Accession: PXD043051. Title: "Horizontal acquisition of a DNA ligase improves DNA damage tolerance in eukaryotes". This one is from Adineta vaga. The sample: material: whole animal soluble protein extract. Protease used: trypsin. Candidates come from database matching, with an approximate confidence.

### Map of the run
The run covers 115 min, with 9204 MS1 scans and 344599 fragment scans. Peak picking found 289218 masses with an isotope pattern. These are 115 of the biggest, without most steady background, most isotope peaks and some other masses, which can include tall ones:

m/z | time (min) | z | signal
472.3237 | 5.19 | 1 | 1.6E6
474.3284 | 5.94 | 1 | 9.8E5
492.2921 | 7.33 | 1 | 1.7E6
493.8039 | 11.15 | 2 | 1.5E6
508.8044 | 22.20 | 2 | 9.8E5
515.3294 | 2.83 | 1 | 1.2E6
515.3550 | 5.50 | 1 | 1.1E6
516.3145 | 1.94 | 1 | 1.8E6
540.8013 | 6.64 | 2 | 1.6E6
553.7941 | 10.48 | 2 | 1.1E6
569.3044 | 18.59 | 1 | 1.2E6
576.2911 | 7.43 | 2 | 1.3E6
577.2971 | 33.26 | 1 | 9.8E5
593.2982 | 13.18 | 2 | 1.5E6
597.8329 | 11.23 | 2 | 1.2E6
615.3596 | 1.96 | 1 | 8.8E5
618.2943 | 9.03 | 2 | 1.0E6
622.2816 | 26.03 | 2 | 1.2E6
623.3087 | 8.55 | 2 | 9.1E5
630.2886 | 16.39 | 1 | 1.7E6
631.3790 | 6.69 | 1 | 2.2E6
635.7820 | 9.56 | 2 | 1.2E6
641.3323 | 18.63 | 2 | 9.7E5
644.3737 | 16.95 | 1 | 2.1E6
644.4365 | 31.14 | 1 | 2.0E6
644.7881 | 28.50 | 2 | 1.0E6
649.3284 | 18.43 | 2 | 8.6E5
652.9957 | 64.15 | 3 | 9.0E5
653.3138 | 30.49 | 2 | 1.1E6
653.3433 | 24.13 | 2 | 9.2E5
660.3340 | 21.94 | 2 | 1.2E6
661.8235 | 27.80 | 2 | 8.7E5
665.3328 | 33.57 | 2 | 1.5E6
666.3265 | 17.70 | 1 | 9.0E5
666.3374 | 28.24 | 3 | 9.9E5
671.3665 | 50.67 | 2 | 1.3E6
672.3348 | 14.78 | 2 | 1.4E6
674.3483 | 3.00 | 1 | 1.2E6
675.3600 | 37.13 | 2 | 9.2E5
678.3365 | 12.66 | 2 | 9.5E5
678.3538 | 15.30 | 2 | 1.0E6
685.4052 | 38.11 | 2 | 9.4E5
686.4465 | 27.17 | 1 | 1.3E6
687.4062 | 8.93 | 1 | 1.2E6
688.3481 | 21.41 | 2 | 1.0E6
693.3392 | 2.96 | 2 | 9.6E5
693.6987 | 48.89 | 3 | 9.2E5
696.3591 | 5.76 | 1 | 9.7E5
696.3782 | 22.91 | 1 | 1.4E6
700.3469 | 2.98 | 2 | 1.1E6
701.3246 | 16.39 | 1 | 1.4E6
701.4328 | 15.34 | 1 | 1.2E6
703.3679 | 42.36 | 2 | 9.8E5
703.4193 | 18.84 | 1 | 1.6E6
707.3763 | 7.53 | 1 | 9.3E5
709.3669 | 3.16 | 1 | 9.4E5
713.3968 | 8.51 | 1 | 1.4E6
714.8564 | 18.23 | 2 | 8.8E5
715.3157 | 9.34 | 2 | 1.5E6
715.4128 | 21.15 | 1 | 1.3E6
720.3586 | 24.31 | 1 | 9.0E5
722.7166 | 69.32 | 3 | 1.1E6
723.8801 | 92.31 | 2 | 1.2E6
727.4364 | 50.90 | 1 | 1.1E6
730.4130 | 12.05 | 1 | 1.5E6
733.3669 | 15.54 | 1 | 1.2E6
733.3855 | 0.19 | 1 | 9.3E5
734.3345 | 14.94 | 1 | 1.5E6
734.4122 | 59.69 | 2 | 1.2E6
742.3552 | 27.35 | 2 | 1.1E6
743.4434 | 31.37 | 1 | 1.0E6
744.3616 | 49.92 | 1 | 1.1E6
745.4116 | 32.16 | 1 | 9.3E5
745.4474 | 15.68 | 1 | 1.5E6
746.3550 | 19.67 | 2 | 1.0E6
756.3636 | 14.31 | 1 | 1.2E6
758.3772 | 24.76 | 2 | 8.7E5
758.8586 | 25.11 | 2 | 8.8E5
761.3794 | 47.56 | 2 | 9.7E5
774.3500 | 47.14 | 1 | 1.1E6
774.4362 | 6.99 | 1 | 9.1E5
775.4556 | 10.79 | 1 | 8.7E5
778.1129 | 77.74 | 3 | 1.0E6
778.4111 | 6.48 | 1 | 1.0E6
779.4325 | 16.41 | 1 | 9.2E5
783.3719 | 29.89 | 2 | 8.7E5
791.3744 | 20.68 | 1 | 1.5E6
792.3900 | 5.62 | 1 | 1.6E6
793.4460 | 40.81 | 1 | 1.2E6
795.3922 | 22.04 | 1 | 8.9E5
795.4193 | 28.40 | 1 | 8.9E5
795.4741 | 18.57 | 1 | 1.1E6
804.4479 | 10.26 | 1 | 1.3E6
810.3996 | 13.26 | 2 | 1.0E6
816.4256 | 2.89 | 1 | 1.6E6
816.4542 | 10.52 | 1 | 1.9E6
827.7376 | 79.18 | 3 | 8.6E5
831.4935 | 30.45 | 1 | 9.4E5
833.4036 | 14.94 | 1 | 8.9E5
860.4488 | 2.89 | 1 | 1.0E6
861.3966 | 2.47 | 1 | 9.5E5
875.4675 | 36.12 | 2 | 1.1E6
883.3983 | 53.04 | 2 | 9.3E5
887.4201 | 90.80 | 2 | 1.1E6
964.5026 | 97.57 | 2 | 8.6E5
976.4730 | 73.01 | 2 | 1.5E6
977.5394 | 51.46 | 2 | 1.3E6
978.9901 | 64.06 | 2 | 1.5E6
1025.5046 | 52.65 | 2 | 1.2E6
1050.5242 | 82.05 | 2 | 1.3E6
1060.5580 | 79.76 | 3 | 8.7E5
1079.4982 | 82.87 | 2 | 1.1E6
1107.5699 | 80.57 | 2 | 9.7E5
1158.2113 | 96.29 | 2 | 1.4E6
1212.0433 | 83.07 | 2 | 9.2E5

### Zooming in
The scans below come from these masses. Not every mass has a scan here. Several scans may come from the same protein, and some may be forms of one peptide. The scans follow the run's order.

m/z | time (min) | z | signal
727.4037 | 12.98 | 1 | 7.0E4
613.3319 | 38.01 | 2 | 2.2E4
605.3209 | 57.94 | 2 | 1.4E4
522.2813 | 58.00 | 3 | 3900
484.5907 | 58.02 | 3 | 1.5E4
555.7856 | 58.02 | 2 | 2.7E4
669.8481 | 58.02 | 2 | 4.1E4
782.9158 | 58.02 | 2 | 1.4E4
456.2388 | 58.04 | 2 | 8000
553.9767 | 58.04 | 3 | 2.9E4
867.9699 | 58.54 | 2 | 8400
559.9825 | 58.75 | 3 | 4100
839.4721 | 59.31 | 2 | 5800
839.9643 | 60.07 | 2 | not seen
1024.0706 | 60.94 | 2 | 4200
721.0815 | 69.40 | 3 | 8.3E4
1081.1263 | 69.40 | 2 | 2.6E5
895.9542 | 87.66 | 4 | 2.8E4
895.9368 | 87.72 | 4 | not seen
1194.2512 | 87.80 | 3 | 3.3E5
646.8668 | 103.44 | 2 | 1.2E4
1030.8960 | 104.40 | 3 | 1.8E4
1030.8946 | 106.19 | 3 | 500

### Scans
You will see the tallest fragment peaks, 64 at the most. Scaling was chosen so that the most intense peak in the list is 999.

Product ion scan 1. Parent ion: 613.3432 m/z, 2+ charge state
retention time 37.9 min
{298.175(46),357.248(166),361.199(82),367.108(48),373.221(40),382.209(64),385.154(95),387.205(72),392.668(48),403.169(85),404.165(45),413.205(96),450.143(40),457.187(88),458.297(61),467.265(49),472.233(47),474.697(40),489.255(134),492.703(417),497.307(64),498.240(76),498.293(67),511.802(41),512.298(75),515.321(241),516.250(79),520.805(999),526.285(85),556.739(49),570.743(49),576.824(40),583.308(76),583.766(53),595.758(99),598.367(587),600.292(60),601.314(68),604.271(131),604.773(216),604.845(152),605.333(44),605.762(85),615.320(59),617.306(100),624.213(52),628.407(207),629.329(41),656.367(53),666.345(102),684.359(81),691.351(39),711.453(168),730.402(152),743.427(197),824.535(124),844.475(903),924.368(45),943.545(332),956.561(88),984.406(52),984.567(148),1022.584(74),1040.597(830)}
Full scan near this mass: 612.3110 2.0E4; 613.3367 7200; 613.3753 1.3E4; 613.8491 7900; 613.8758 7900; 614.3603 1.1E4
Fragment matches:
- y3 +PIK, 357.248
- y4 +T, 458.297
- y5 +G, 515.321
- y6 +I, 628.407
- y7 +D, 743.427
- y8 +T, 844.475
- y9 +V, 943.545
- y10 +P, 1040.597
- y10^2, 520.805
- b4, 382.209
- y5-H2O, 497.307
- y5-NH3, 498.293
- y10-H2O, 1022.584
- y10-H2O^2, 511.802
- y10-NH3^2, 512.298
- PVT internal, 298.175
- PVTD internal, 413.205
- PVTDI internal, 526.285
- PVTDIG internal, 583.308
Peptide candidates:
#1 GQPVTDIGTPIK	99%
Source protein: ATP synthase subunit beta (JYZ213_LOCUS24259, A0A818NDU0, Adineta steineri)

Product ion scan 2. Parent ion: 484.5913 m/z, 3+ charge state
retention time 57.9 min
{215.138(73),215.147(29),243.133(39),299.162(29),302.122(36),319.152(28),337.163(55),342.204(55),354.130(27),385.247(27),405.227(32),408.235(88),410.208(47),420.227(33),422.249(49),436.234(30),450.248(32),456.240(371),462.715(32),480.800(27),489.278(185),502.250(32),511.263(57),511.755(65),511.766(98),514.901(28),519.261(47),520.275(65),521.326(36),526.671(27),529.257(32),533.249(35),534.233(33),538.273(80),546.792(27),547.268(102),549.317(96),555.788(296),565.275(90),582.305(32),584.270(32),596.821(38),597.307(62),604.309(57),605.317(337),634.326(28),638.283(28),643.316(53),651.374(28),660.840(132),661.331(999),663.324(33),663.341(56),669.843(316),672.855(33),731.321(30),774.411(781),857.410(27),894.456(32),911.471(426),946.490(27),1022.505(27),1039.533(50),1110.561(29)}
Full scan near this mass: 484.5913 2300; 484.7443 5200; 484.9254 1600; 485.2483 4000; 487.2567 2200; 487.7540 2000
Fragment matches:
- y4, 489.278
- y5 +D, 604.309
- y6 +G, 661.331
- y7 +L, 774.411
- y8 +H, 911.471
- y8^2, 456.240
- y9 +Q, 1039.533
- y9^2, 520.275
- y10 +A, 1110.561
- y10^2, 555.788
- y11^2 +V, 605.317
- y12^2 +E, 669.843
- b2 +LE, 243.133
- b3 +V, 342.204
- y6-H2O, 643.316
- y8-NH3, 894.456
- y9-NH3, 1022.505
- y9-H2O^2, 511.263
- y9-NH3^2, 511.755
- y10-NH3^2, 547.268
- y12-H2O^2, 660.840
- a2, 215.138
- AQH internal, 337.163
- VAQH internal, 436.234
- AQHL internal, 450.248
Peptide candidates:
#1 LEVAQHLGDNTVR	99%
Source protein: ATP synthase subunit beta (JYZ213_LOCUS24259, A0A818NDU0, Adineta steineri)

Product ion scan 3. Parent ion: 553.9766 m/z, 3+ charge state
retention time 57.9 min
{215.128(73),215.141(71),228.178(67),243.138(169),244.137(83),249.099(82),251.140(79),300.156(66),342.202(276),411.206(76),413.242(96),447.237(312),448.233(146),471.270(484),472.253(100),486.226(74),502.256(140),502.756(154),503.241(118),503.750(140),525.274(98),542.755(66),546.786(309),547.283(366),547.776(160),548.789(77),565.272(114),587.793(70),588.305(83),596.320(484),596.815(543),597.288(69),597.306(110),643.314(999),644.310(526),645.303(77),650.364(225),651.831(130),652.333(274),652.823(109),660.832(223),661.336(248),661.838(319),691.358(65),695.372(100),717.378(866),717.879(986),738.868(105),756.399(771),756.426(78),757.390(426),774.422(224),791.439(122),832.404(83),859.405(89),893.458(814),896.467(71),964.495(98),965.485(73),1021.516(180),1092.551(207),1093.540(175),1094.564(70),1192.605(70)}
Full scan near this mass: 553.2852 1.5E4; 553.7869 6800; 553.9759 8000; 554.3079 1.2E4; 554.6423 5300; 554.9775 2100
Fragment matches: nothing assigned
Peptide candidates: unknown

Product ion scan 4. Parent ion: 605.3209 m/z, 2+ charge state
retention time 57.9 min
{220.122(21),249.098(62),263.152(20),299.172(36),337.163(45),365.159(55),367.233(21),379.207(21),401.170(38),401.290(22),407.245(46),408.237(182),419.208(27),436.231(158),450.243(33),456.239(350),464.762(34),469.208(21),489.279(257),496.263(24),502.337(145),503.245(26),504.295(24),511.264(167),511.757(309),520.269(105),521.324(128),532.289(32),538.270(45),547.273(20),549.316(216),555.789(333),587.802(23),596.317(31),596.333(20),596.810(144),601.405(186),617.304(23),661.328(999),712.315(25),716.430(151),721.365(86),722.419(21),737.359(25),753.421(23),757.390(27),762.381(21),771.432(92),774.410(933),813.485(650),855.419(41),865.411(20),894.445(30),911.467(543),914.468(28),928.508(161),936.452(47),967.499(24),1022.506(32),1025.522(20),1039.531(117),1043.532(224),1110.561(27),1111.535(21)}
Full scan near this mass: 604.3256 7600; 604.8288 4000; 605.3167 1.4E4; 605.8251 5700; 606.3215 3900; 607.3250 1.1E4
Relative to scan 2, the neutral mass is about 242.12 Da lighter. Recurring here: scan 2's y6, y7, y8, y8^2, y9, y9^2, y10 and y10^2.
Fragment matches:
- y4, 489.279
- y6 +GD, 661.328
- y7 +L, 774.410
- y8 +H, 911.467
- y8^2, 456.239
- y9 +Q, 1039.531
- y9^2, 520.269
- y10 +A, 1110.561
- y10^2, 555.789
- b3 +VAQ, 299.172
- b4 +H, 436.231
- b5 +L, 549.316
- b7 +GD, 721.365
- b9 +NT, 936.452
- y7-NH3, 757.390
- y8-NH3, 894.445
- y9-NH3, 1022.506
- y9-H2O^2, 511.264
- y9-NH3^2, 511.757
- y10-NH3^2, 547.273
- b4-NH3, 419.208
- b5-NH3, 532.289
- a4, 408.237
- a5, 521.324
- parent-H2O^2, 596.317
- parent-NH3^2, 596.810
- AQH internal, 337.163
- QHL internal, 379.207
- AQHL internal, 450.243
Peptide candidates:
#1 VAQHLGDNTVR	99%
Source protein: ATP synthase subunit beta (JYZ213_LOCUS24259, A0A818NDU0, Adineta steineri)

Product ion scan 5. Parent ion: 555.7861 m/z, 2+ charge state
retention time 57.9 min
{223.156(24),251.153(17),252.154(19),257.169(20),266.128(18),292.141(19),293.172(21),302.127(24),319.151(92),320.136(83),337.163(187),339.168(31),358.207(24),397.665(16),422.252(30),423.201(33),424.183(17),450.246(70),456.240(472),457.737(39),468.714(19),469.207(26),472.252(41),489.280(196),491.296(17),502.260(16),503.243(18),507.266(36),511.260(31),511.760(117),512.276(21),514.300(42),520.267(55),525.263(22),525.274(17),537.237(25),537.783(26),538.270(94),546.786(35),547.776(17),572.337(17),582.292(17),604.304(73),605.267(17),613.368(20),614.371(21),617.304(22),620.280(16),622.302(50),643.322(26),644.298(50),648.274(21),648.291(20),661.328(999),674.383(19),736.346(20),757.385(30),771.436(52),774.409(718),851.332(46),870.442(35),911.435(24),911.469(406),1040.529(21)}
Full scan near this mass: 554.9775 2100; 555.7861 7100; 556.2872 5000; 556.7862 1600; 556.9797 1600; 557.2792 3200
Compared with scan 4, this peptide measures about 99.07 Da lighter. Recurring here: that scan's y4, y6, y7, y8, y8^2 and y9^2. Shifted by that mass: scan 4's b4 to 337.163 (b3 here), b5 to 450.246 (b4 here), b7 to 622.302 (b6 here).
Fragment matches:
- y4, 489.280
- y5 +D, 604.304
- y6 +G, 661.328
- y7 +L, 774.409
- y8 +H, 911.469
- y8^2, 456.240
- y9^2 +Q, 520.267
- b3 +AQH, 337.163
- b4 +L, 450.246
- b5 +G, 507.266
- b6 +D, 622.302
- b7 +N, 736.346
- y3-NH3, 358.207
- y4-NH3, 472.252
- y6-H2O, 643.322
- y6-NH3, 644.298
- y7-NH3, 757.385
- y9-H2O^2, 511.260
- y9-NH3^2, 511.760
- b3-H2O, 319.151
- b3-NH3, 320.136
- b6-NH3, 605.267
- a4, 422.252
- parent-H2O^2, 546.786
- HL-CO internal, 223.156
- HL internal, 251.153
- HLGD internal, 423.201
Peptide candidates:
#1 AQHLGDNTVR	99%
Source protein: ATP synthase subunit beta (JYZ213_LOCUS24259, A0A818NDU0, Adineta steineri)

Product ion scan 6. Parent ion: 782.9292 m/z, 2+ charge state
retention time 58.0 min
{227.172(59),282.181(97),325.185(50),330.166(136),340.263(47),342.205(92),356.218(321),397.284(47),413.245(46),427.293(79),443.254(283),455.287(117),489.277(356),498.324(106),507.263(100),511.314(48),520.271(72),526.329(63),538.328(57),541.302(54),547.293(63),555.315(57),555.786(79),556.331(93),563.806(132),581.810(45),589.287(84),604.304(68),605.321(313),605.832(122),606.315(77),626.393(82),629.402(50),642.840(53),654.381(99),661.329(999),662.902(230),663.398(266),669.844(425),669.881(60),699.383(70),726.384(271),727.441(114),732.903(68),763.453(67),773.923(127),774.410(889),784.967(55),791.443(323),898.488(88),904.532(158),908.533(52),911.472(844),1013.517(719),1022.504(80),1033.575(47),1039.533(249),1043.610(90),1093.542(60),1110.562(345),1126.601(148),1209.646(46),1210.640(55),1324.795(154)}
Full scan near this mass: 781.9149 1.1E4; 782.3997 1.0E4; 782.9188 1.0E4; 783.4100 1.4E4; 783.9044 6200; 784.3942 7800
Against scan 2, the neutral mass is about 113.09 Da heavier. The two peak together, so the shorter may have broken off the longer in the ion source. Recurring here: scan 2's y7, y8, y9, y9^2, y10, y10^2, y11^2 and y12^2. Shifted by that mass: scan 2's b2 to 356.218 (b3 here), b3 to 455.287 (b4 here).
Fragment matches:
- y4, 489.277
- y5 +D, 604.304
- y6 +G, 661.329
- y7 +L, 774.410
- y8 +H, 911.472
- y9 +Q, 1039.533
- y9^2, 520.271
- y10 +A, 1110.562
- y10^2, 555.786
- y11 +V, 1209.646
- y11^2, 605.321
- y12^2 +E, 669.844
- y13^2 +L, 726.384
- b2 +IL, 227.172
- b3 +E, 356.218
- b4 +V, 455.287
- b5 +A, 526.329
- b6 +Q, 654.381
- b7 +H, 791.443
- b8 +L, 904.532
- y9-NH3, 1022.504
- y10-NH3, 1093.542
- a4, 427.293
- parent-H2O^2, 773.923
- LEV internal, 342.205
- y11 iso1, 1210.640
Peptide candidates:
#1 ILEVAQHLGDNTVR	99%
Source protein: ATP synthase subunit beta (JYZ213_LOCUS24259, A0A818NDU0, Adineta steineri)

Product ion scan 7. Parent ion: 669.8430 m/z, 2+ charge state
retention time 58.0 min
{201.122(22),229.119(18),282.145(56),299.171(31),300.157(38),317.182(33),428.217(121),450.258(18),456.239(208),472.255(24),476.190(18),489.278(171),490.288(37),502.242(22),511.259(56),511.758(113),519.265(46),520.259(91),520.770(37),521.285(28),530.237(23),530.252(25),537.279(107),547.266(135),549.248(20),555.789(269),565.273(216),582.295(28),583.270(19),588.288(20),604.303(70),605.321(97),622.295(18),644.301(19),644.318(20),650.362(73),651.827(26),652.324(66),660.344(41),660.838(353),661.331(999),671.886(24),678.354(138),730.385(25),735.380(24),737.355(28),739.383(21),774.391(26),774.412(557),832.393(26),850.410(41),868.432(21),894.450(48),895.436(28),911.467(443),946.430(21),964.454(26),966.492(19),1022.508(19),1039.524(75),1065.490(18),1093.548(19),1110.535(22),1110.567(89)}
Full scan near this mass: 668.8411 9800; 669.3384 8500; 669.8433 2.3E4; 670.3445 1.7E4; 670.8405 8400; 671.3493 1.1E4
Compared with scan 2, the neutral mass is about 113.08 Da lighter. The two peak together, so the shorter may have broken off the longer in the ion source. Recurring here: that scan's y6, y7, y8, y8^2, y9, y10, y10^2 and y11^2. Moved by the same mass: scan 2's b3 to 229.119 (b2 here).
Fragment matches:
- y4, 489.278
- y5 +D, 604.303
- y6 +G, 661.331
- y7 +L, 774.412
- y8 +H, 911.467
- y8^2, 456.239
- y9 +Q, 1039.524
- y9^2, 520.259
- y10 +A, 1110.567
- y10^2, 555.789
- y11^2 +V, 605.321
- b2 +EV, 229.119
- b3 +A, 300.157
- b4 +Q, 428.217
- b5 +H, 565.273
- b6 +L, 678.354
- b7 +G, 735.380
- b8 +D, 850.410
- b9 +N, 964.454
- b10 +T, 1065.490
- y4-NH3, 472.255
- y6-NH3, 644.301
- y8-NH3, 894.450
- y9-NH3, 1022.508
- y9-H2O^2, 511.259
- y9-NH3^2, 511.758
- y10-NH3, 1093.548
- b3-H2O, 282.145
- b5-H2O, 547.266
- b6-H2O, 660.344
- b8-H2O, 832.393
- b9-H2O, 946.430
- a2, 201.122
- a5, 537.279
- a6, 650.362
- parent-H2O^2, 660.838
- VAQ internal, 299.171
Peptide candidates:
#1 EVAQHLGDNTVR	99%
Source protein: ATP synthase subunit beta (JYZ213_LOCUS24259, A0A818NDU0, Adineta steineri)

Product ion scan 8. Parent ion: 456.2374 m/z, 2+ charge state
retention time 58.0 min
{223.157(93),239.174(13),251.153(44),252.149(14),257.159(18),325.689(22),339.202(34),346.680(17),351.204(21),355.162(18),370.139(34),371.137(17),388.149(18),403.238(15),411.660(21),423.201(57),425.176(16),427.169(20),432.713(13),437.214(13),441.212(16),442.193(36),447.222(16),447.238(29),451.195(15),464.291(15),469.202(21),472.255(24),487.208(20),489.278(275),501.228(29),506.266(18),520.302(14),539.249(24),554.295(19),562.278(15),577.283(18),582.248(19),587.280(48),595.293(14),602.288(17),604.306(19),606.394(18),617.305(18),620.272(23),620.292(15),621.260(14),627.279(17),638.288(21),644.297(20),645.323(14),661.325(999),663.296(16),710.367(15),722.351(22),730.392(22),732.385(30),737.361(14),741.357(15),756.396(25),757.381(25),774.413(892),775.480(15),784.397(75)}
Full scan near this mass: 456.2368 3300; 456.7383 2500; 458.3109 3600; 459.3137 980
Compared with scan 5, this peptide measures about 199.10 Da lighter. The two peak together, so the shorter may have broken off the longer in the ion source. Recurring here: that scan's y4, y5, y6 and y7. Moved by the same mass: scan 5's b4 to 251.153 (b2 here), b6 to 423.201 (b4 here).
Fragment matches:
- y4, 489.278
- y5 +D, 604.306
- y6 +G, 661.325
- y7 +L, 774.413
- b2 +HL, 251.153
- b4 +GD, 423.201
- b6 +NT, 638.288
- b7 +V, 737.361
- y2-NH3, 257.159
- y4-NH3, 472.255
- y5-NH3, 587.280
- y6-NH3, 644.297
- y7-H2O, 756.396
- y7-NH3, 757.381
- b6-H2O, 620.272
- b6-NH3, 621.260
- a2, 223.157
- parent-H2O^2, 447.238
- GDNT internal, 388.149
Peptide candidates:
#1 HLGDNTVR	99%
Source protein: ATP synthase subunit beta (JYZ213_LOCUS24259, A0A818NDU0, Adineta steineri)

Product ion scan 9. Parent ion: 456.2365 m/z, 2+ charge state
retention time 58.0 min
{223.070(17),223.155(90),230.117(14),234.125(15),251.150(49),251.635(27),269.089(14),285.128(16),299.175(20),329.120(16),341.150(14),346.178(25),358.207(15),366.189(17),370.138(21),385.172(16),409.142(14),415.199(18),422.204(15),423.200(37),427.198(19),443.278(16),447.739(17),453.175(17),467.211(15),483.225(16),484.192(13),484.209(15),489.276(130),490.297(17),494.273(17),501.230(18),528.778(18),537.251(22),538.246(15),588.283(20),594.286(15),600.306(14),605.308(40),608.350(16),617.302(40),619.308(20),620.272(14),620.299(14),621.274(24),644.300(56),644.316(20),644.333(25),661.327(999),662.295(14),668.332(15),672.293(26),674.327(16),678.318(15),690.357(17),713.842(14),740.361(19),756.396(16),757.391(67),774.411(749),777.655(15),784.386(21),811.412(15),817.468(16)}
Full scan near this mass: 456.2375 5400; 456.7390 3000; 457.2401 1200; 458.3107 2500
The same precursor as scan 8 and at about the same time. The peaks in common include that scan's b2, b4, y4, y6 and y7.
Fragment matches:
- y4, 489.276
- y6 +GD, 661.327
- y7 +L, 774.411
- b2 +HL, 251.150
- b4 +GD, 423.200
- b5 +N, 537.251
- y3-NH3, 358.207
- y6-NH3, 644.300
- y7-H2O, 756.396
- y7-NH3, 757.391
- b6-H2O, 620.272
- a2, 223.155
Peptide candidates:
#1 HLGDNTVR	95%
Source protein: ATP synthase subunit beta (JYZ213_LOCUS24259, A0A818NDU0, Adineta steineri)

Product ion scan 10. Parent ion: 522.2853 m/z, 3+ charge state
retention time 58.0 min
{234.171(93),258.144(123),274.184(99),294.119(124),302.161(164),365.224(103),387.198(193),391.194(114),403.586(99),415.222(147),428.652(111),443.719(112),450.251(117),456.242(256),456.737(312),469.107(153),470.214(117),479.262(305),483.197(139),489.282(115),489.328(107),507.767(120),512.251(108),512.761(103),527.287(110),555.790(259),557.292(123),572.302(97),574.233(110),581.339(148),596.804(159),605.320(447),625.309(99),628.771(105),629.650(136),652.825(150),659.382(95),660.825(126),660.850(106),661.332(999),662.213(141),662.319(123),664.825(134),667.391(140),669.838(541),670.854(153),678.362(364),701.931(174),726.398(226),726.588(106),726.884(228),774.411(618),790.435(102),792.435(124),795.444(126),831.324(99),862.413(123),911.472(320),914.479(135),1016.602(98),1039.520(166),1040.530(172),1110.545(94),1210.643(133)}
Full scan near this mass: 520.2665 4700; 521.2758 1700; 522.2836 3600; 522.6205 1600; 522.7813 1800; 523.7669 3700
Same neutral mass as scan 6, in a different charge state and at about the same time. Shared peaks include that scan's y7, y8, y9, y10, y10^2, y11^2, y12^2 and y13^2.
Fragment matches:
- y2 +VR, 274.184
- y4 +NT, 489.282
- y6 +GD, 661.332
- y7 +L, 774.411
- y8 +H, 911.472
- y8^2, 456.242
- y9 +Q, 1039.520
- y10 +A, 1110.545
- y10^2, 555.790
- y11^2 +V, 605.320
- y12^2 +E, 669.838
- y13^2 +L, 726.398
- y11-NH3^2, 596.804
- y12-H2O^2, 660.825
- y9 iso1, 1040.530
Peptide candidates:
#1 ILEVAQHLGDNTVR	99%
Source protein: ATP synthase subunit beta (JYZ213_LOCUS24259, A0A818NDU0, Adineta steineri)

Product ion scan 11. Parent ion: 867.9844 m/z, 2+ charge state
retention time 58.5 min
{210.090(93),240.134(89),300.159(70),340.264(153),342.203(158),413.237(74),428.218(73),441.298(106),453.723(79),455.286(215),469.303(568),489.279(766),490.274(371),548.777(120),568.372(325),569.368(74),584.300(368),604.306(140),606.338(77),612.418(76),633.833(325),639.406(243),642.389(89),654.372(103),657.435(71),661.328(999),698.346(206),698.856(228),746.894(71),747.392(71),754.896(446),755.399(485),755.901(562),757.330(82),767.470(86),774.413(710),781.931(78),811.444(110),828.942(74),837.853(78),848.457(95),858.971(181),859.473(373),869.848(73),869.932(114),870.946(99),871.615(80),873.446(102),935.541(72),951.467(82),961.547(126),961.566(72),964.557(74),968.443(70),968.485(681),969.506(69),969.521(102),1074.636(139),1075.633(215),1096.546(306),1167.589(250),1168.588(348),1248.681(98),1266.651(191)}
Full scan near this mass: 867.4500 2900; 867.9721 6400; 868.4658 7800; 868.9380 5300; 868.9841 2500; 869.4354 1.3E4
Against scan 6, the neutral mass is about 170.11 Da heavier. The peaks in common include scan 6's y4, y5, y6 and y7. Moved by the same mass, divided by the ion's charge: that scan's b7 to 961.547 (b8 here), b8 to 1074.636 (b9 here), y12^2 to 754.896 (y13^2 here), y13^2 to 811.444 (y14^2 here).
Fragment matches:
- y4, 489.279
- y5 +D, 604.306
- y6 +G, 661.328
- y7 +L, 774.413
- y8 +H(cam), 968.485
- y9 +Q, 1096.546
- y9^2, 548.777
- y10 +A, 1167.589
- y10^2, 584.300
- y11 +V, 1266.651
- y11^2, 633.833
- y12^2 +E, 698.346
- y13^2 +L, 754.896
- y14^2 +I, 811.444
- b3 +LIL, 340.264
- b4 +E, 469.303
- b5 +V, 568.372
- b6 +A, 639.406
- b7 +Q, 767.470
- b8 +H(cam), 961.547
- b9 +L, 1074.636
- y8-NH3, 951.467
- parent-H2O^2, 858.971
- parent-NH3^2, 859.473
- LEV internal, 342.203
- LEVA internal, 413.237
- EVAQ internal, 428.218
- ILEV internal, 455.286
- y13^2 iso1, 755.399
- y13^2 iso2, 755.901
- y10 iso1, 1168.588
Peptide candidates:
#1 LILEVAQH(cam)LGDNTVR	90%
Source protein: ATP synthase subunit beta (JYZ213_LOCUS24259, A0A818NDU0, Adineta steineri)

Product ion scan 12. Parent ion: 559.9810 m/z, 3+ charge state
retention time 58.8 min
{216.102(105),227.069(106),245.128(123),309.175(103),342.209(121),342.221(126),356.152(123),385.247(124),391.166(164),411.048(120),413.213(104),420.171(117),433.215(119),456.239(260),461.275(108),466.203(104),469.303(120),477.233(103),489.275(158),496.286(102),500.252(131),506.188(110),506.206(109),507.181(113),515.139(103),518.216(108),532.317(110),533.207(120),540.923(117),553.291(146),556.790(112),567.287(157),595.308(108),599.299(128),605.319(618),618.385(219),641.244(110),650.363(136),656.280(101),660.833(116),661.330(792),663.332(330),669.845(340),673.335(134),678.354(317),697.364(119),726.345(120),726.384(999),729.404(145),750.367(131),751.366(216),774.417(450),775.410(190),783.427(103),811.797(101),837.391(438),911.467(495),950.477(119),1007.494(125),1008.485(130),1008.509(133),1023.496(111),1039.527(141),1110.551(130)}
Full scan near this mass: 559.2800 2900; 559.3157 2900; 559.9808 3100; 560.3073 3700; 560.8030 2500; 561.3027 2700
Compared with scan 11, this peptide measures about 57.03 Da lighter. Recurring here: scan 11's b4, y4, y6 and y7. Moved by the same mass, divided by the ion's charge: that scan's y8 to 911.467, y9 to 1039.527, y10 to 1110.551, y11^2 to 605.319, y12^2 to 669.845.
Fragment matches:
- y4, 489.275
- y6 +GD, 661.330
- y7 +L, 774.417
- y8 +H, 911.467
- y8^2, 456.239
- y9 +Q, 1039.527
- y10 +A, 1110.551
- y11^2 +V, 605.319
- y12^2 +E, 669.845
- y13^2 +L, 726.384
- b4, 469.303
- y12-H2O^2, 660.833
Peptide candidates:
#1 LILEVAQHLGDNTVR	99%
Source protein: ATP synthase subunit beta (JYZ213_LOCUS24259, A0A818NDU0, Adineta steineri)

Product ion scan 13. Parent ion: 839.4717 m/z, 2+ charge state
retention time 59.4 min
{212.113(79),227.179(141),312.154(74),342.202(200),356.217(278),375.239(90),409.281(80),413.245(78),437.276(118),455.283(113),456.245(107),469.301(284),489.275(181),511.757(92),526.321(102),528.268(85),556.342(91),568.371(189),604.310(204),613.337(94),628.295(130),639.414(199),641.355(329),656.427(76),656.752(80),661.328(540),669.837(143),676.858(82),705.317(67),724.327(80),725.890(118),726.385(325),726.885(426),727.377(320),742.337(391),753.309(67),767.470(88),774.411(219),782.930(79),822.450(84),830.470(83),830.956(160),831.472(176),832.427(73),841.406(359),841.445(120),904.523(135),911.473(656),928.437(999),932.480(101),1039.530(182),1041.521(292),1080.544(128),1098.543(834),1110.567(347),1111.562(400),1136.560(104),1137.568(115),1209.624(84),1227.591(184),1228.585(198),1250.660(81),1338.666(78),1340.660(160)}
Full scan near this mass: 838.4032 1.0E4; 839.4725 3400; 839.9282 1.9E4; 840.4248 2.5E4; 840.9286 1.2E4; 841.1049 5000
The same neutral mass as scan 12, at another charge. The peaks in common include that scan's y6, y7, y8, y8^2, y9, y10, y12^2 and y13^2.
Fragment matches:
- y3 +TVR, 375.239
- y4 +N, 489.275
- y5 +D, 604.310
- y6 +G, 661.328
- y7 +L, 774.411
- y8 +H, 911.473
- y8^2, 456.245
- y9 +Q, 1039.530
- y10 +A, 1110.567
- y11 +V, 1209.624
- y12 +E, 1338.666
- y12^2, 669.837
- y13^2 +L, 726.385
- y14^2 +I, 782.930
- b2 +LI, 227.179
- b4 +LE, 469.301
- b5 +V, 568.371
- b6 +A, 639.414
- b7 +Q, 767.470
- b8 +H, 904.523
- y9-NH3^2, 511.757
- parent-H2O^2, 830.470
- parent-NH3^2, 830.956
- LEV internal, 342.202
- ILE internal, 356.217
- y13^2 iso1, 726.885
- y10 iso1, 1111.562
Peptide candidates:
#1 LILEVAQHLGDNTVR	99%
Source protein: ATP synthase subunit beta (JYZ213_LOCUS24259, A0A818NDU0, Adineta steineri)

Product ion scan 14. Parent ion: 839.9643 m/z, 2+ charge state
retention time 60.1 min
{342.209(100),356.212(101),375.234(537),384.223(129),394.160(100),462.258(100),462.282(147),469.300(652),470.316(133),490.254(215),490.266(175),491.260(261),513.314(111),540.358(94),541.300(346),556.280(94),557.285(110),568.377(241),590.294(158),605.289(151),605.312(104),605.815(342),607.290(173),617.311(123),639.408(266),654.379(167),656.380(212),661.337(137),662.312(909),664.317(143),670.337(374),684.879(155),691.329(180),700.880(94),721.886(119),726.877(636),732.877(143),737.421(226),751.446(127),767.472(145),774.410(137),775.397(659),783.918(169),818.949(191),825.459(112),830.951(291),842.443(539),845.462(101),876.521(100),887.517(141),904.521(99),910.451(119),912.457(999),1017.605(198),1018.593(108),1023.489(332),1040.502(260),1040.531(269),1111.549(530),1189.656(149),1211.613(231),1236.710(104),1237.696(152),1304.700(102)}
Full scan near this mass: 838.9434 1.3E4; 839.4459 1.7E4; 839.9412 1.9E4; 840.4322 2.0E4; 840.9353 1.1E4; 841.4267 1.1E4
Against scan 13, this peptide measures about 0.99 Da heavier. Shared peaks include scan 13's b4, b5, b6, b7, b8 and y3. Moved by the same mass: scan 13's y4 to 490.266, y5 to 605.289, y6 to 662.312, y7 to 775.397, y8 to 912.457.
Fragment matches:
- y3 +TVR, 375.234
- y4 +N(deam), 490.266
- y5 +D, 605.289
- y6 +G, 662.312
- y7 +L, 775.397
- y8 +H, 912.457
- y9 +Q, 1040.502
- y10 +A, 1111.549
- y10^2, 556.280
- y11^2 +V, 605.815
- y12^2 +E, 670.337
- y13^2 +L, 726.877
- b4, 469.300
- b5 +V, 568.377
- b6 +A, 639.408
- b7 +Q, 767.472
- b8 +H, 904.521
- b9 +L, 1017.605
- b11 +GD, 1189.656
- b12 +N(deam), 1304.700
- y9-NH3, 1023.489
- y12-H2O^2, 661.337
- y14-H2O^2, 774.410
- parent-H2O^2, 830.951
Peptide candidates:
#1 LILEVAQHLGDN(deam)TVR	99%
Source protein: ATP synthase subunit beta (JYZ213_LOCUS24259, A0A818NDU0, Adineta steineri)

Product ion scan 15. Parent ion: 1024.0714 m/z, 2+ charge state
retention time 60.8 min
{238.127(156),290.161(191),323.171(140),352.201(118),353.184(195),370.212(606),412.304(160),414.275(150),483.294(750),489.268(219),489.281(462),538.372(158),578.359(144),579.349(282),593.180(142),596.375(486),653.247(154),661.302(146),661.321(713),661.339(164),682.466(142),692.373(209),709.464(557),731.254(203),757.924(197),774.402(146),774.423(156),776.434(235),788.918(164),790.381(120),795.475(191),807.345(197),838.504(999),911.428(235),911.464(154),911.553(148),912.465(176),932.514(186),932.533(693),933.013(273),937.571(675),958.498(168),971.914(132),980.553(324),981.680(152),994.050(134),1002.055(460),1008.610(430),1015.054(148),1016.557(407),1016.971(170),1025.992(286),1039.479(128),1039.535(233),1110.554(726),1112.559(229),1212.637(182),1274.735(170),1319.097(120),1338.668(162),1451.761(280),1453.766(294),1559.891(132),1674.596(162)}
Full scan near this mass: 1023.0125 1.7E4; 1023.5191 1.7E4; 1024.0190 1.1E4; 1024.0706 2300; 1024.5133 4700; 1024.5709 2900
Relative to scan 11, the neutral mass is about 312.17 Da heavier. Recurring here: scan 11's y4, y6 and y7.
Fragment matches:
- y4, 489.281
- y6 +GD, 661.321
- y7 +L, 774.402
- y8 +H, 911.464
- y9 +Q, 1039.535
- y10 +A, 1110.554
- y12 +EV, 1338.668
- y13 +L, 1451.761
- y17^2, 980.553
- b3 +SPK(cam), 370.212
- b4 +L, 483.294
- b5 +I, 596.375
- b6 +L, 709.464
- b7 +E, 838.504
- b8 +V, 937.571
- b9 +A, 1008.610
- b3-H2O, 352.201
- b3-NH3, 353.184
- b5-H2O, 578.359
- b5-NH3, 579.349
- parent-H2O^2, 1015.054
- y8 iso1, 912.465
Peptide candidates:
#1 SPK(cam)LILEVAQHLGDNTVR	70%
Source protein: a variant or close relative of ATP synthase subunit beta (JYZ213_LOCUS24259, A0A818NDU0, Adineta steineri), if the peptide is right

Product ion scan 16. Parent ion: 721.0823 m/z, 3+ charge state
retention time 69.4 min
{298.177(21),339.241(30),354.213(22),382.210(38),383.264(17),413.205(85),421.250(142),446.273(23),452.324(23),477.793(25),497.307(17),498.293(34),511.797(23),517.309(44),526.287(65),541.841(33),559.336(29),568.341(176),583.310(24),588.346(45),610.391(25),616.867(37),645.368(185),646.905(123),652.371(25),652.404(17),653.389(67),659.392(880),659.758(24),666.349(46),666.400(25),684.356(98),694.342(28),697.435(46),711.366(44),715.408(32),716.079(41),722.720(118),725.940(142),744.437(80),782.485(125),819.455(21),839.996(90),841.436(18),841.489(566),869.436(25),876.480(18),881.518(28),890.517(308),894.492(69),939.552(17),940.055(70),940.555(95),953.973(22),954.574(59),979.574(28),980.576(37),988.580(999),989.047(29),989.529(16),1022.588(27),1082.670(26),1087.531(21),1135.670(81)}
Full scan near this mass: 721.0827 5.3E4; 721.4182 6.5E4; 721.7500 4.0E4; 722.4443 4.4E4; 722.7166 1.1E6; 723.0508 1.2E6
Fragment matches:
- y4, 446.273
- y5 +A, 517.309
- y6 +A, 588.346
- y7 +G, 645.368
- y8 +V, 744.437
- y9 +P, 841.489
- y9^2, 421.250
- y10 +I, 954.574
- y10^2, 477.793
- y11 +K, 1082.670
- y11^2, 541.841
- y13^2 +PI, 646.905
- y14^2 +T, 697.435
- y15^2 +G, 725.940
- y16^2 +I, 782.485
- y17^2 +D, 839.996
- y18^2 +T, 890.517
- y19^2 +V, 940.055
- y20^2 +P, 988.580
- y20^3, 659.392
- b4, 382.210
- b7 +TDI, 711.366
- b9 +GT, 869.436
- y18-H2O^2, 881.518
- y20-H2O^2, 979.574
- b7-NH3, 694.342
- b13-NH3^2, 652.371
- a4, 354.213
- parent-NH3^3, 715.408
- PVT internal, 298.177
- PIK internal, 339.241
- PVTD internal, 413.205
- PIKI internal, 452.324
- PVTDI internal, 526.287
- PVTDIG internal, 583.310
- y19^2 iso1, 940.555
Peptide candidates:
#1 GQPVTDIGTPIKIPVGAATLGR	99%
Source protein: ATP synthase subunit beta (JYZ213_LOCUS24259, A0A818NDU0, Adineta steineri)

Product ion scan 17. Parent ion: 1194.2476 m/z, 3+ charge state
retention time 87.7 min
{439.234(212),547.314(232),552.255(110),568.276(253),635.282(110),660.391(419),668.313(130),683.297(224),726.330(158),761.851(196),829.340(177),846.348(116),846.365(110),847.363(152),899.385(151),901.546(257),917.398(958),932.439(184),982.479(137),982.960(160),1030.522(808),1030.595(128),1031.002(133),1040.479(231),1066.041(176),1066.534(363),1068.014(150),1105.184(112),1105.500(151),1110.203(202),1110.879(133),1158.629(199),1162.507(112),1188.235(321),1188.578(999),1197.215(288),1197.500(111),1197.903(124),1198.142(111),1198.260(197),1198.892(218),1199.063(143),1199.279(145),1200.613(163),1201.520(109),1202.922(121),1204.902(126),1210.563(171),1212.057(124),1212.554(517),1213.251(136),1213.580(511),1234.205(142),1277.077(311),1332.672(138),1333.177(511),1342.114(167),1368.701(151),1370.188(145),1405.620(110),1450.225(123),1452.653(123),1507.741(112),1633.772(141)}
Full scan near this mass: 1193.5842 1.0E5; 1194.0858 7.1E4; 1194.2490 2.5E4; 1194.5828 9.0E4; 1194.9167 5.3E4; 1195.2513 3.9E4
Fragment matches:
- y5, 547.314
- y6 +L, 660.391
- y8 +QI, 901.546
- y10 +EQ, 1158.629
- y18^2, 1030.522
- y19^2 +A, 1066.041
- y24^2, 1332.672
- b8, 846.365
- b9 +A, 917.398
- b13^2, 668.313
- b19^2, 982.479
- b21^2 +DM, 1105.500
- b22^2 +N, 1162.507
- b23^2 +V, 1212.057
- b8-NH3, 829.340
- b9-H2O, 899.385
- b27-NH3^2, 1452.653
- parent-H2O^3, 1188.235
- parent-NH3^3, 1188.578
- y19^2 iso1, 1066.534
Peptide candidates:
#1 GP(ox)VNAEDFAPIHADAPPFTDMNVEQQILETGIK	75%
#2 GPVNAEDFAPIHADAPPFTDM(ox)NVEQQILETGIK	15%
Source protein: a variant or close relative of ATP synthase subunit beta (JYZ213_LOCUS24259, A0A818NDU0, Adineta steineri)

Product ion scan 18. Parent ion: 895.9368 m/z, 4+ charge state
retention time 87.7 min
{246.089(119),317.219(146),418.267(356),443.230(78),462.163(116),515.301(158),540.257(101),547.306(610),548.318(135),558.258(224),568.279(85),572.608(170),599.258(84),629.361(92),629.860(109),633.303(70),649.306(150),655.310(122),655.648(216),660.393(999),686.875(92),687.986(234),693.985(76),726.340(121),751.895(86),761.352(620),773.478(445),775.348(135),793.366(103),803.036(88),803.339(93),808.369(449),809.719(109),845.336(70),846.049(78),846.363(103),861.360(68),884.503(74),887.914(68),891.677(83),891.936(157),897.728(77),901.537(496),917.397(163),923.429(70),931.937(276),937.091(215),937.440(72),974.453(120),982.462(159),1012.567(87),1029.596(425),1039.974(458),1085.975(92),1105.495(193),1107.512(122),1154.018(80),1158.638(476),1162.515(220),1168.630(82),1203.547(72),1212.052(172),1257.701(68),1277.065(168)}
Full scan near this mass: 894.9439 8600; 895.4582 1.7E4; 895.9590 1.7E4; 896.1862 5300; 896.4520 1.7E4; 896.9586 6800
Fragment matches:
- y3 +GIK, 317.219
- y4 +T, 418.267
- y5 +E, 547.306
- y6 +L, 660.393
- y7 +I, 773.478
- y8 +Q, 901.537
- y9 +Q, 1029.596
- y9^2, 515.301
- y10 +E, 1158.638
- y11 +V, 1257.701
- y11^2, 629.361
- y13^2 +MN, 751.895
- b8, 846.363
- b9 +A, 917.397
- b15^2, 761.352
- b18^2 +PPF, 931.937
- b19^2 +T, 982.462
- b20^2 +D, 1039.974
- b21^2 +M, 1105.495
- b22^2 +N, 1162.515
- b23^2 +V, 1212.052
- y8-NH3, 884.503
- y9-NH3, 1012.567
- b18-NH3^2, 923.429
- b22-NH3^2, 1154.018
- b23-NH3^2, 1203.547
- parent-NH3^4, 891.677
- MN internal, 246.089
- PPFT internal, 443.230
- TDMN internal, 462.163
- PPFTD internal, 558.258
- y11^2 iso1, 629.860
- parent-NH3^4 iso1, 891.936
Peptide candidates:
#1 GP(ox)VNAEDFAPIHADAPPFTDMNVEQQILETGIK	90%
Source protein: a variant or close relative of ATP synthase subunit beta (JYZ213_LOCUS24259, A0A818NDU0, Adineta steineri)

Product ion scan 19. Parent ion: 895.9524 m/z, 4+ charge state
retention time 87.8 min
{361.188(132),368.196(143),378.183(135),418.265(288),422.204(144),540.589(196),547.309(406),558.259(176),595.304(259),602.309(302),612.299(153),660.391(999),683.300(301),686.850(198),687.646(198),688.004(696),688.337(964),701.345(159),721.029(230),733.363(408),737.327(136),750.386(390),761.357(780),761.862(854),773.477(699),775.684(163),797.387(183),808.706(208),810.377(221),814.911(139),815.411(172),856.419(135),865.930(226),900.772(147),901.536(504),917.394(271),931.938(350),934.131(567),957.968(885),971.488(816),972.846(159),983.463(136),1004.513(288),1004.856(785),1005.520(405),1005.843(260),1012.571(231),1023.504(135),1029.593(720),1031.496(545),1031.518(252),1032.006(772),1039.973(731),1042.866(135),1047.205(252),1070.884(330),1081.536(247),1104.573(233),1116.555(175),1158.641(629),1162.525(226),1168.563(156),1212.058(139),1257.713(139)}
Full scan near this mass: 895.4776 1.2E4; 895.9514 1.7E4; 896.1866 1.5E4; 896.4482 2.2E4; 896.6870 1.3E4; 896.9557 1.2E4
Same precursor as scan 18 and at about the same time. A modification may sit on another residue here, which would move the fragments between the two sites. Shared peaks include that scan's y4, y5, y6, y7, y8, y9, y10 and y11.
Fragment matches:
- y4, 418.265
- y5 +E, 547.309
- y6 +L, 660.391
- y7 +I, 773.477
- y8 +Q, 901.536
- y9 +Q, 1029.593
- y10 +E, 1158.641
- y11 +V, 1257.713
- b4, 368.196
- b7 +AED, 683.300
- b22^2, 1162.525
- b23^2 +V, 1212.058
- y9-NH3, 1012.571
- b5-NH3, 422.204
- PPFTD internal, 558.259
Peptide candidates:
#1 GPVNAEDFAPIHADAPPFTDM(ox)NVEQQILETGIK	85%
Source protein: a variant or close relative of ATP synthase subunit beta (JYZ213_LOCUS24259, A0A818NDU0, Adineta steineri)

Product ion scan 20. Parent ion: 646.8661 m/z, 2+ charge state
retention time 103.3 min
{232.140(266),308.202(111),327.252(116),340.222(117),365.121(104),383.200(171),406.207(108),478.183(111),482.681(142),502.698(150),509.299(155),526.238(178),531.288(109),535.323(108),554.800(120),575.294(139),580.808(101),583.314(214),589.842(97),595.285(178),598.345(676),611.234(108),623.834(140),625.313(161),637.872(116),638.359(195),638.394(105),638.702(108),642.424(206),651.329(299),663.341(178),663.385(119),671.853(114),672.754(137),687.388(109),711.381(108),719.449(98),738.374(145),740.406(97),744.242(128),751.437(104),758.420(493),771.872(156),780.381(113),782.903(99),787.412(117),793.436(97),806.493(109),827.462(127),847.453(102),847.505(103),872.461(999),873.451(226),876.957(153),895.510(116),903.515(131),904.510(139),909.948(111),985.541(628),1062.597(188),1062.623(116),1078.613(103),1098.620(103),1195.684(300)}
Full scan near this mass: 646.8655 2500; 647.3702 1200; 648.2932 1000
Fragment matches:
- y2 +GR, 232.140
- y6, 687.388
- y7 +A, 758.420
- y8 +N, 872.461
- y9 +L, 985.541
- y10 +I, 1098.620
- y11 +P, 1195.684
- y11^2, 598.345
- b3 +PPI, 308.202
- b5 +LN, 535.323
- b7 +AL, 719.449
- b8 +Q, 847.505
- y7-H2O, 740.406
- y11-NH3^2, 589.842
- parent-H2O^2, 637.872
- parent-NH3^2, 638.359
Peptide candidates:
#1 PPILNALQVDGR	99%
Source protein: ATP synthase subunit beta (JYZ213_LOCUS24259, A0A818NDU0, Adineta steineri)

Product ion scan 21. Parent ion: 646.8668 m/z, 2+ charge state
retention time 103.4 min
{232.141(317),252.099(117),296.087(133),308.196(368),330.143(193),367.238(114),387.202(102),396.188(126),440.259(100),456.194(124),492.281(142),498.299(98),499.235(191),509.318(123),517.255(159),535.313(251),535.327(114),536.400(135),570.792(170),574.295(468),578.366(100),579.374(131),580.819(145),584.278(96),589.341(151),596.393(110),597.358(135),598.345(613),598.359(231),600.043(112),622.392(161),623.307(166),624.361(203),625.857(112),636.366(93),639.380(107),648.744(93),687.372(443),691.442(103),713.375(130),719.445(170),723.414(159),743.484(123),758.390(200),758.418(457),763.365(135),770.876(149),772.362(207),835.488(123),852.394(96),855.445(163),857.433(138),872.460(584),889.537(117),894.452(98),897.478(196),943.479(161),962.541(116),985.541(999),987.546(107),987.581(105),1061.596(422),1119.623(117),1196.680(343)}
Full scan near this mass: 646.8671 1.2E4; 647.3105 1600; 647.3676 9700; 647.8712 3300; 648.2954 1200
The same precursor as scan 20 and at about the same time. Recurring here: scan 20's b5, b7, y2, y6, y7, y8, y9 and y11^2.
Fragment matches:
- y2 +GR, 232.141
- y5 +QVD, 574.295
- y6 +L, 687.372
- y7 +A, 758.418
- y8 +N, 872.460
- y9 +L, 985.541
- y11^2 +PI, 598.345
- b3 +PPI, 308.196
- b5 +LN, 535.327
- b7 +AL, 719.445
- b10 +QVD, 1061.596
- y3-NH3, 330.143
- b6-NH3, 589.341
- PILNAL internal, 622.392
Peptide candidates:
#1 PPILNALQVDGR	99%
Source protein: ATP synthase subunit beta (JYZ213_LOCUS24259, A0A818NDU0, Adineta steineri)

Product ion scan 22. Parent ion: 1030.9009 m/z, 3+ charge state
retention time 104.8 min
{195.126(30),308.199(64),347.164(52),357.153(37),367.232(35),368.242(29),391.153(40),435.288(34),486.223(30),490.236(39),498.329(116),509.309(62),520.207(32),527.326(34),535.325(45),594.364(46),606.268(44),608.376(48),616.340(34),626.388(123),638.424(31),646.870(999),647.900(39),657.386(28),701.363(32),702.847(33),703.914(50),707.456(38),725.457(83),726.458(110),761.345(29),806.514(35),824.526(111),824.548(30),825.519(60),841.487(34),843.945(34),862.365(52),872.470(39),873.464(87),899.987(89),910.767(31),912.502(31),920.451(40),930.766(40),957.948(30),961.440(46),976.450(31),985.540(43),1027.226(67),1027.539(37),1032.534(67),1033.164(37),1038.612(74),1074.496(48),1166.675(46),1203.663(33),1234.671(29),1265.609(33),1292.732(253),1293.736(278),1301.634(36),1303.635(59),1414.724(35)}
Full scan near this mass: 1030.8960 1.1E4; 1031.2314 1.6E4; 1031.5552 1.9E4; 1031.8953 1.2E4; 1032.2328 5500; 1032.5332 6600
Fragment matches:
- y3 +DGR, 347.164
- y8, 872.470
- y9 +L, 985.540
- y12 +PPI, 1292.732
- y12^2, 646.870
- b5, 498.329
- b7 +GA, 626.388
- b8 +V, 725.457
- b9 +V, 824.526
- b11 +DV, 1038.612
- b12 +Q, 1166.675
- b4-H2O, 367.232
- b7-H2O, 608.376
- b8-H2O, 707.456
- b9-H2O, 806.514
- LPP internal, 308.199
- DEQL internal, 486.223
- PILNA internal, 509.309
- QFDE internal, 520.207
- PPILN internal, 535.325
- y12 iso1, 1293.736
Peptide candidates:
#1 VVSVIGAVVDVQFDEQLPPILNALQVDGR	90%
Source protein: ATP synthase subunit beta (JYZ213_LOCUS24259, A0A818NDU0, Adineta steineri)

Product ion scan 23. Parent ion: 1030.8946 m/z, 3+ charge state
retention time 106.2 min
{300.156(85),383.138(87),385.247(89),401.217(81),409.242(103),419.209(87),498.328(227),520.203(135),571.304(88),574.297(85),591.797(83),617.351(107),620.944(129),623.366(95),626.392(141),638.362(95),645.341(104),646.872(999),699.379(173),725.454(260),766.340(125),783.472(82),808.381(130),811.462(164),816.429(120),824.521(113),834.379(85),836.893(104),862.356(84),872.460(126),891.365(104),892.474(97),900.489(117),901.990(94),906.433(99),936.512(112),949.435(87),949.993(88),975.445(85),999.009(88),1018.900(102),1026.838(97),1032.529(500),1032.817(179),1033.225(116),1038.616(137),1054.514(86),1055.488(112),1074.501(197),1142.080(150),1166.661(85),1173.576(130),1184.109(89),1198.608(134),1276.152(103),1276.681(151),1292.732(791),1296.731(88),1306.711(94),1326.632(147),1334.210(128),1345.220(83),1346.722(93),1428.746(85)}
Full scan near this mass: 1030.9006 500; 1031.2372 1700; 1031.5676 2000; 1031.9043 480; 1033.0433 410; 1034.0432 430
The same precursor as scan 22. Recurring here: that scan's b7, b8, b9, b11, b12, y8, y12 and y12^2.
Fragment matches:
- y5, 574.297
- y8 +NAL, 872.460
- y12, 1292.732
- y12^2, 646.872
- b4, 385.247
- b5 +I, 498.328
- b7 +GA, 626.392
- b8 +V, 725.454
- b9 +V, 824.521
- b11 +DV, 1038.616
- b12 +Q, 1166.661
- b14 +FD, 1428.746
- y12-NH3^2, 638.362
- y25-NH3^2, 1345.220
- b13-NH3, 1296.731
- QFDE internal, 520.203
Peptide candidates:
#1 VVSVIGAVVDVQFDEQLPPILNALQVDGR	90%
Source protein: ATP synthase subunit beta (JYZ213_LOCUS24259, A0A818NDU0, Adineta steineri)

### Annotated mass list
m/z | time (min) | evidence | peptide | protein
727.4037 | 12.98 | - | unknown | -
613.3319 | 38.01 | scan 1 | GQPVTDIGTPIK | ATP synthase subunit beta (A0A818NDU0)
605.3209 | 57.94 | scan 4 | VAQHLGDNTVR | ATP synthase subunit beta (A0A818NDU0)
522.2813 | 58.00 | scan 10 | ILEVAQHLGDNTVR | ATP synthase subunit beta (A0A818NDU0)
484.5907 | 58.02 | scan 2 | LEVAQHLGDNTVR | ATP synthase subunit beta (A0A818NDU0)
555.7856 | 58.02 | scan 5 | AQHLGDNTVR | ATP synthase subunit beta (A0A818NDU0)
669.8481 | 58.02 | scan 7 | EVAQHLGDNTVR | ATP synthase subunit beta (A0A818NDU0)
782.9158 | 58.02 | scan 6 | ILEVAQHLGDNTVR | ATP synthase subunit beta (A0A818NDU0)
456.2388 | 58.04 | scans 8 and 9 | HLGDNTVR | ATP synthase subunit beta (A0A818NDU0)
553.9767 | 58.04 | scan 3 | unknown | -
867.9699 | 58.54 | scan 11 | LILEVAQH(cam)LGDNTVR | ATP synthase subunit beta (A0A818NDU0)
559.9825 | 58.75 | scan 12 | LILEVAQHLGDNTVR | ATP synthase subunit beta (A0A818NDU0)
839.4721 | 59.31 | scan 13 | LILEVAQHLGDNTVR | ATP synthase subunit beta (A0A818NDU0)
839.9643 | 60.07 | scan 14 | LILEVAQHLGDN(deam)TVR | ATP synthase subunit beta (A0A818NDU0)
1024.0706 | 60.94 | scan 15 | SPK(cam)LILEVAQHLGDNTVR (uncertain) | a variant or close relative of ATP synthase subunit beta (A0A818NDU0), if the peptide is right
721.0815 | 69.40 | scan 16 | GQPVTDIGTPIKIPVGAATLGR | ATP synthase subunit beta (A0A818NDU0)
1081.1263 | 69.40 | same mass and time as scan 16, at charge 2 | GQPVTDIGTPIKIPVGAATLGR | ATP synthase subunit beta (A0A818NDU0)
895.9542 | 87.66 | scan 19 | GPVNAEDFAPIHADAPPFTDM(ox)NVEQQILETGIK | a variant or close relative of ATP synthase subunit beta (A0A818NDU0)
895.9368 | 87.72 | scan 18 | GP(ox)VNAEDFAPIHADAPPFTDMNVEQQILETGIK | a variant or close relative of ATP synthase subunit beta (A0A818NDU0)
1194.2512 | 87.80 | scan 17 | GP(ox)VNAEDFAPIHADAPPFTDMNVEQQILETGIK (site uncertain) | a variant or close relative of ATP synthase subunit beta (A0A818NDU0)
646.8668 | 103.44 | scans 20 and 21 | PPILNALQVDGR | ATP synthase subunit beta (A0A818NDU0)
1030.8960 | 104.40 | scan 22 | VVSVIGAVVDVQFDEQLPPILNALQVDGR | ATP synthase subunit beta (A0A818NDU0)
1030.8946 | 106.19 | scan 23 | VVSVIGAVVDVQFDEQLPPILNALQVDGR | ATP synthase subunit beta (A0A818NDU0)

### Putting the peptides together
- Scans 1, 2, 4, 5, 6, 7, 8, 9, 10, 11, 12, 13, 14, 16, 17, 18, 19, 20, 21, 22 and 23: 12 peptides of ATP synthase subunit beta (JYZ213_LOCUS24259, A0A818NDU0, Adineta steineri) or of its close relatives. Scan 15 may belong here too.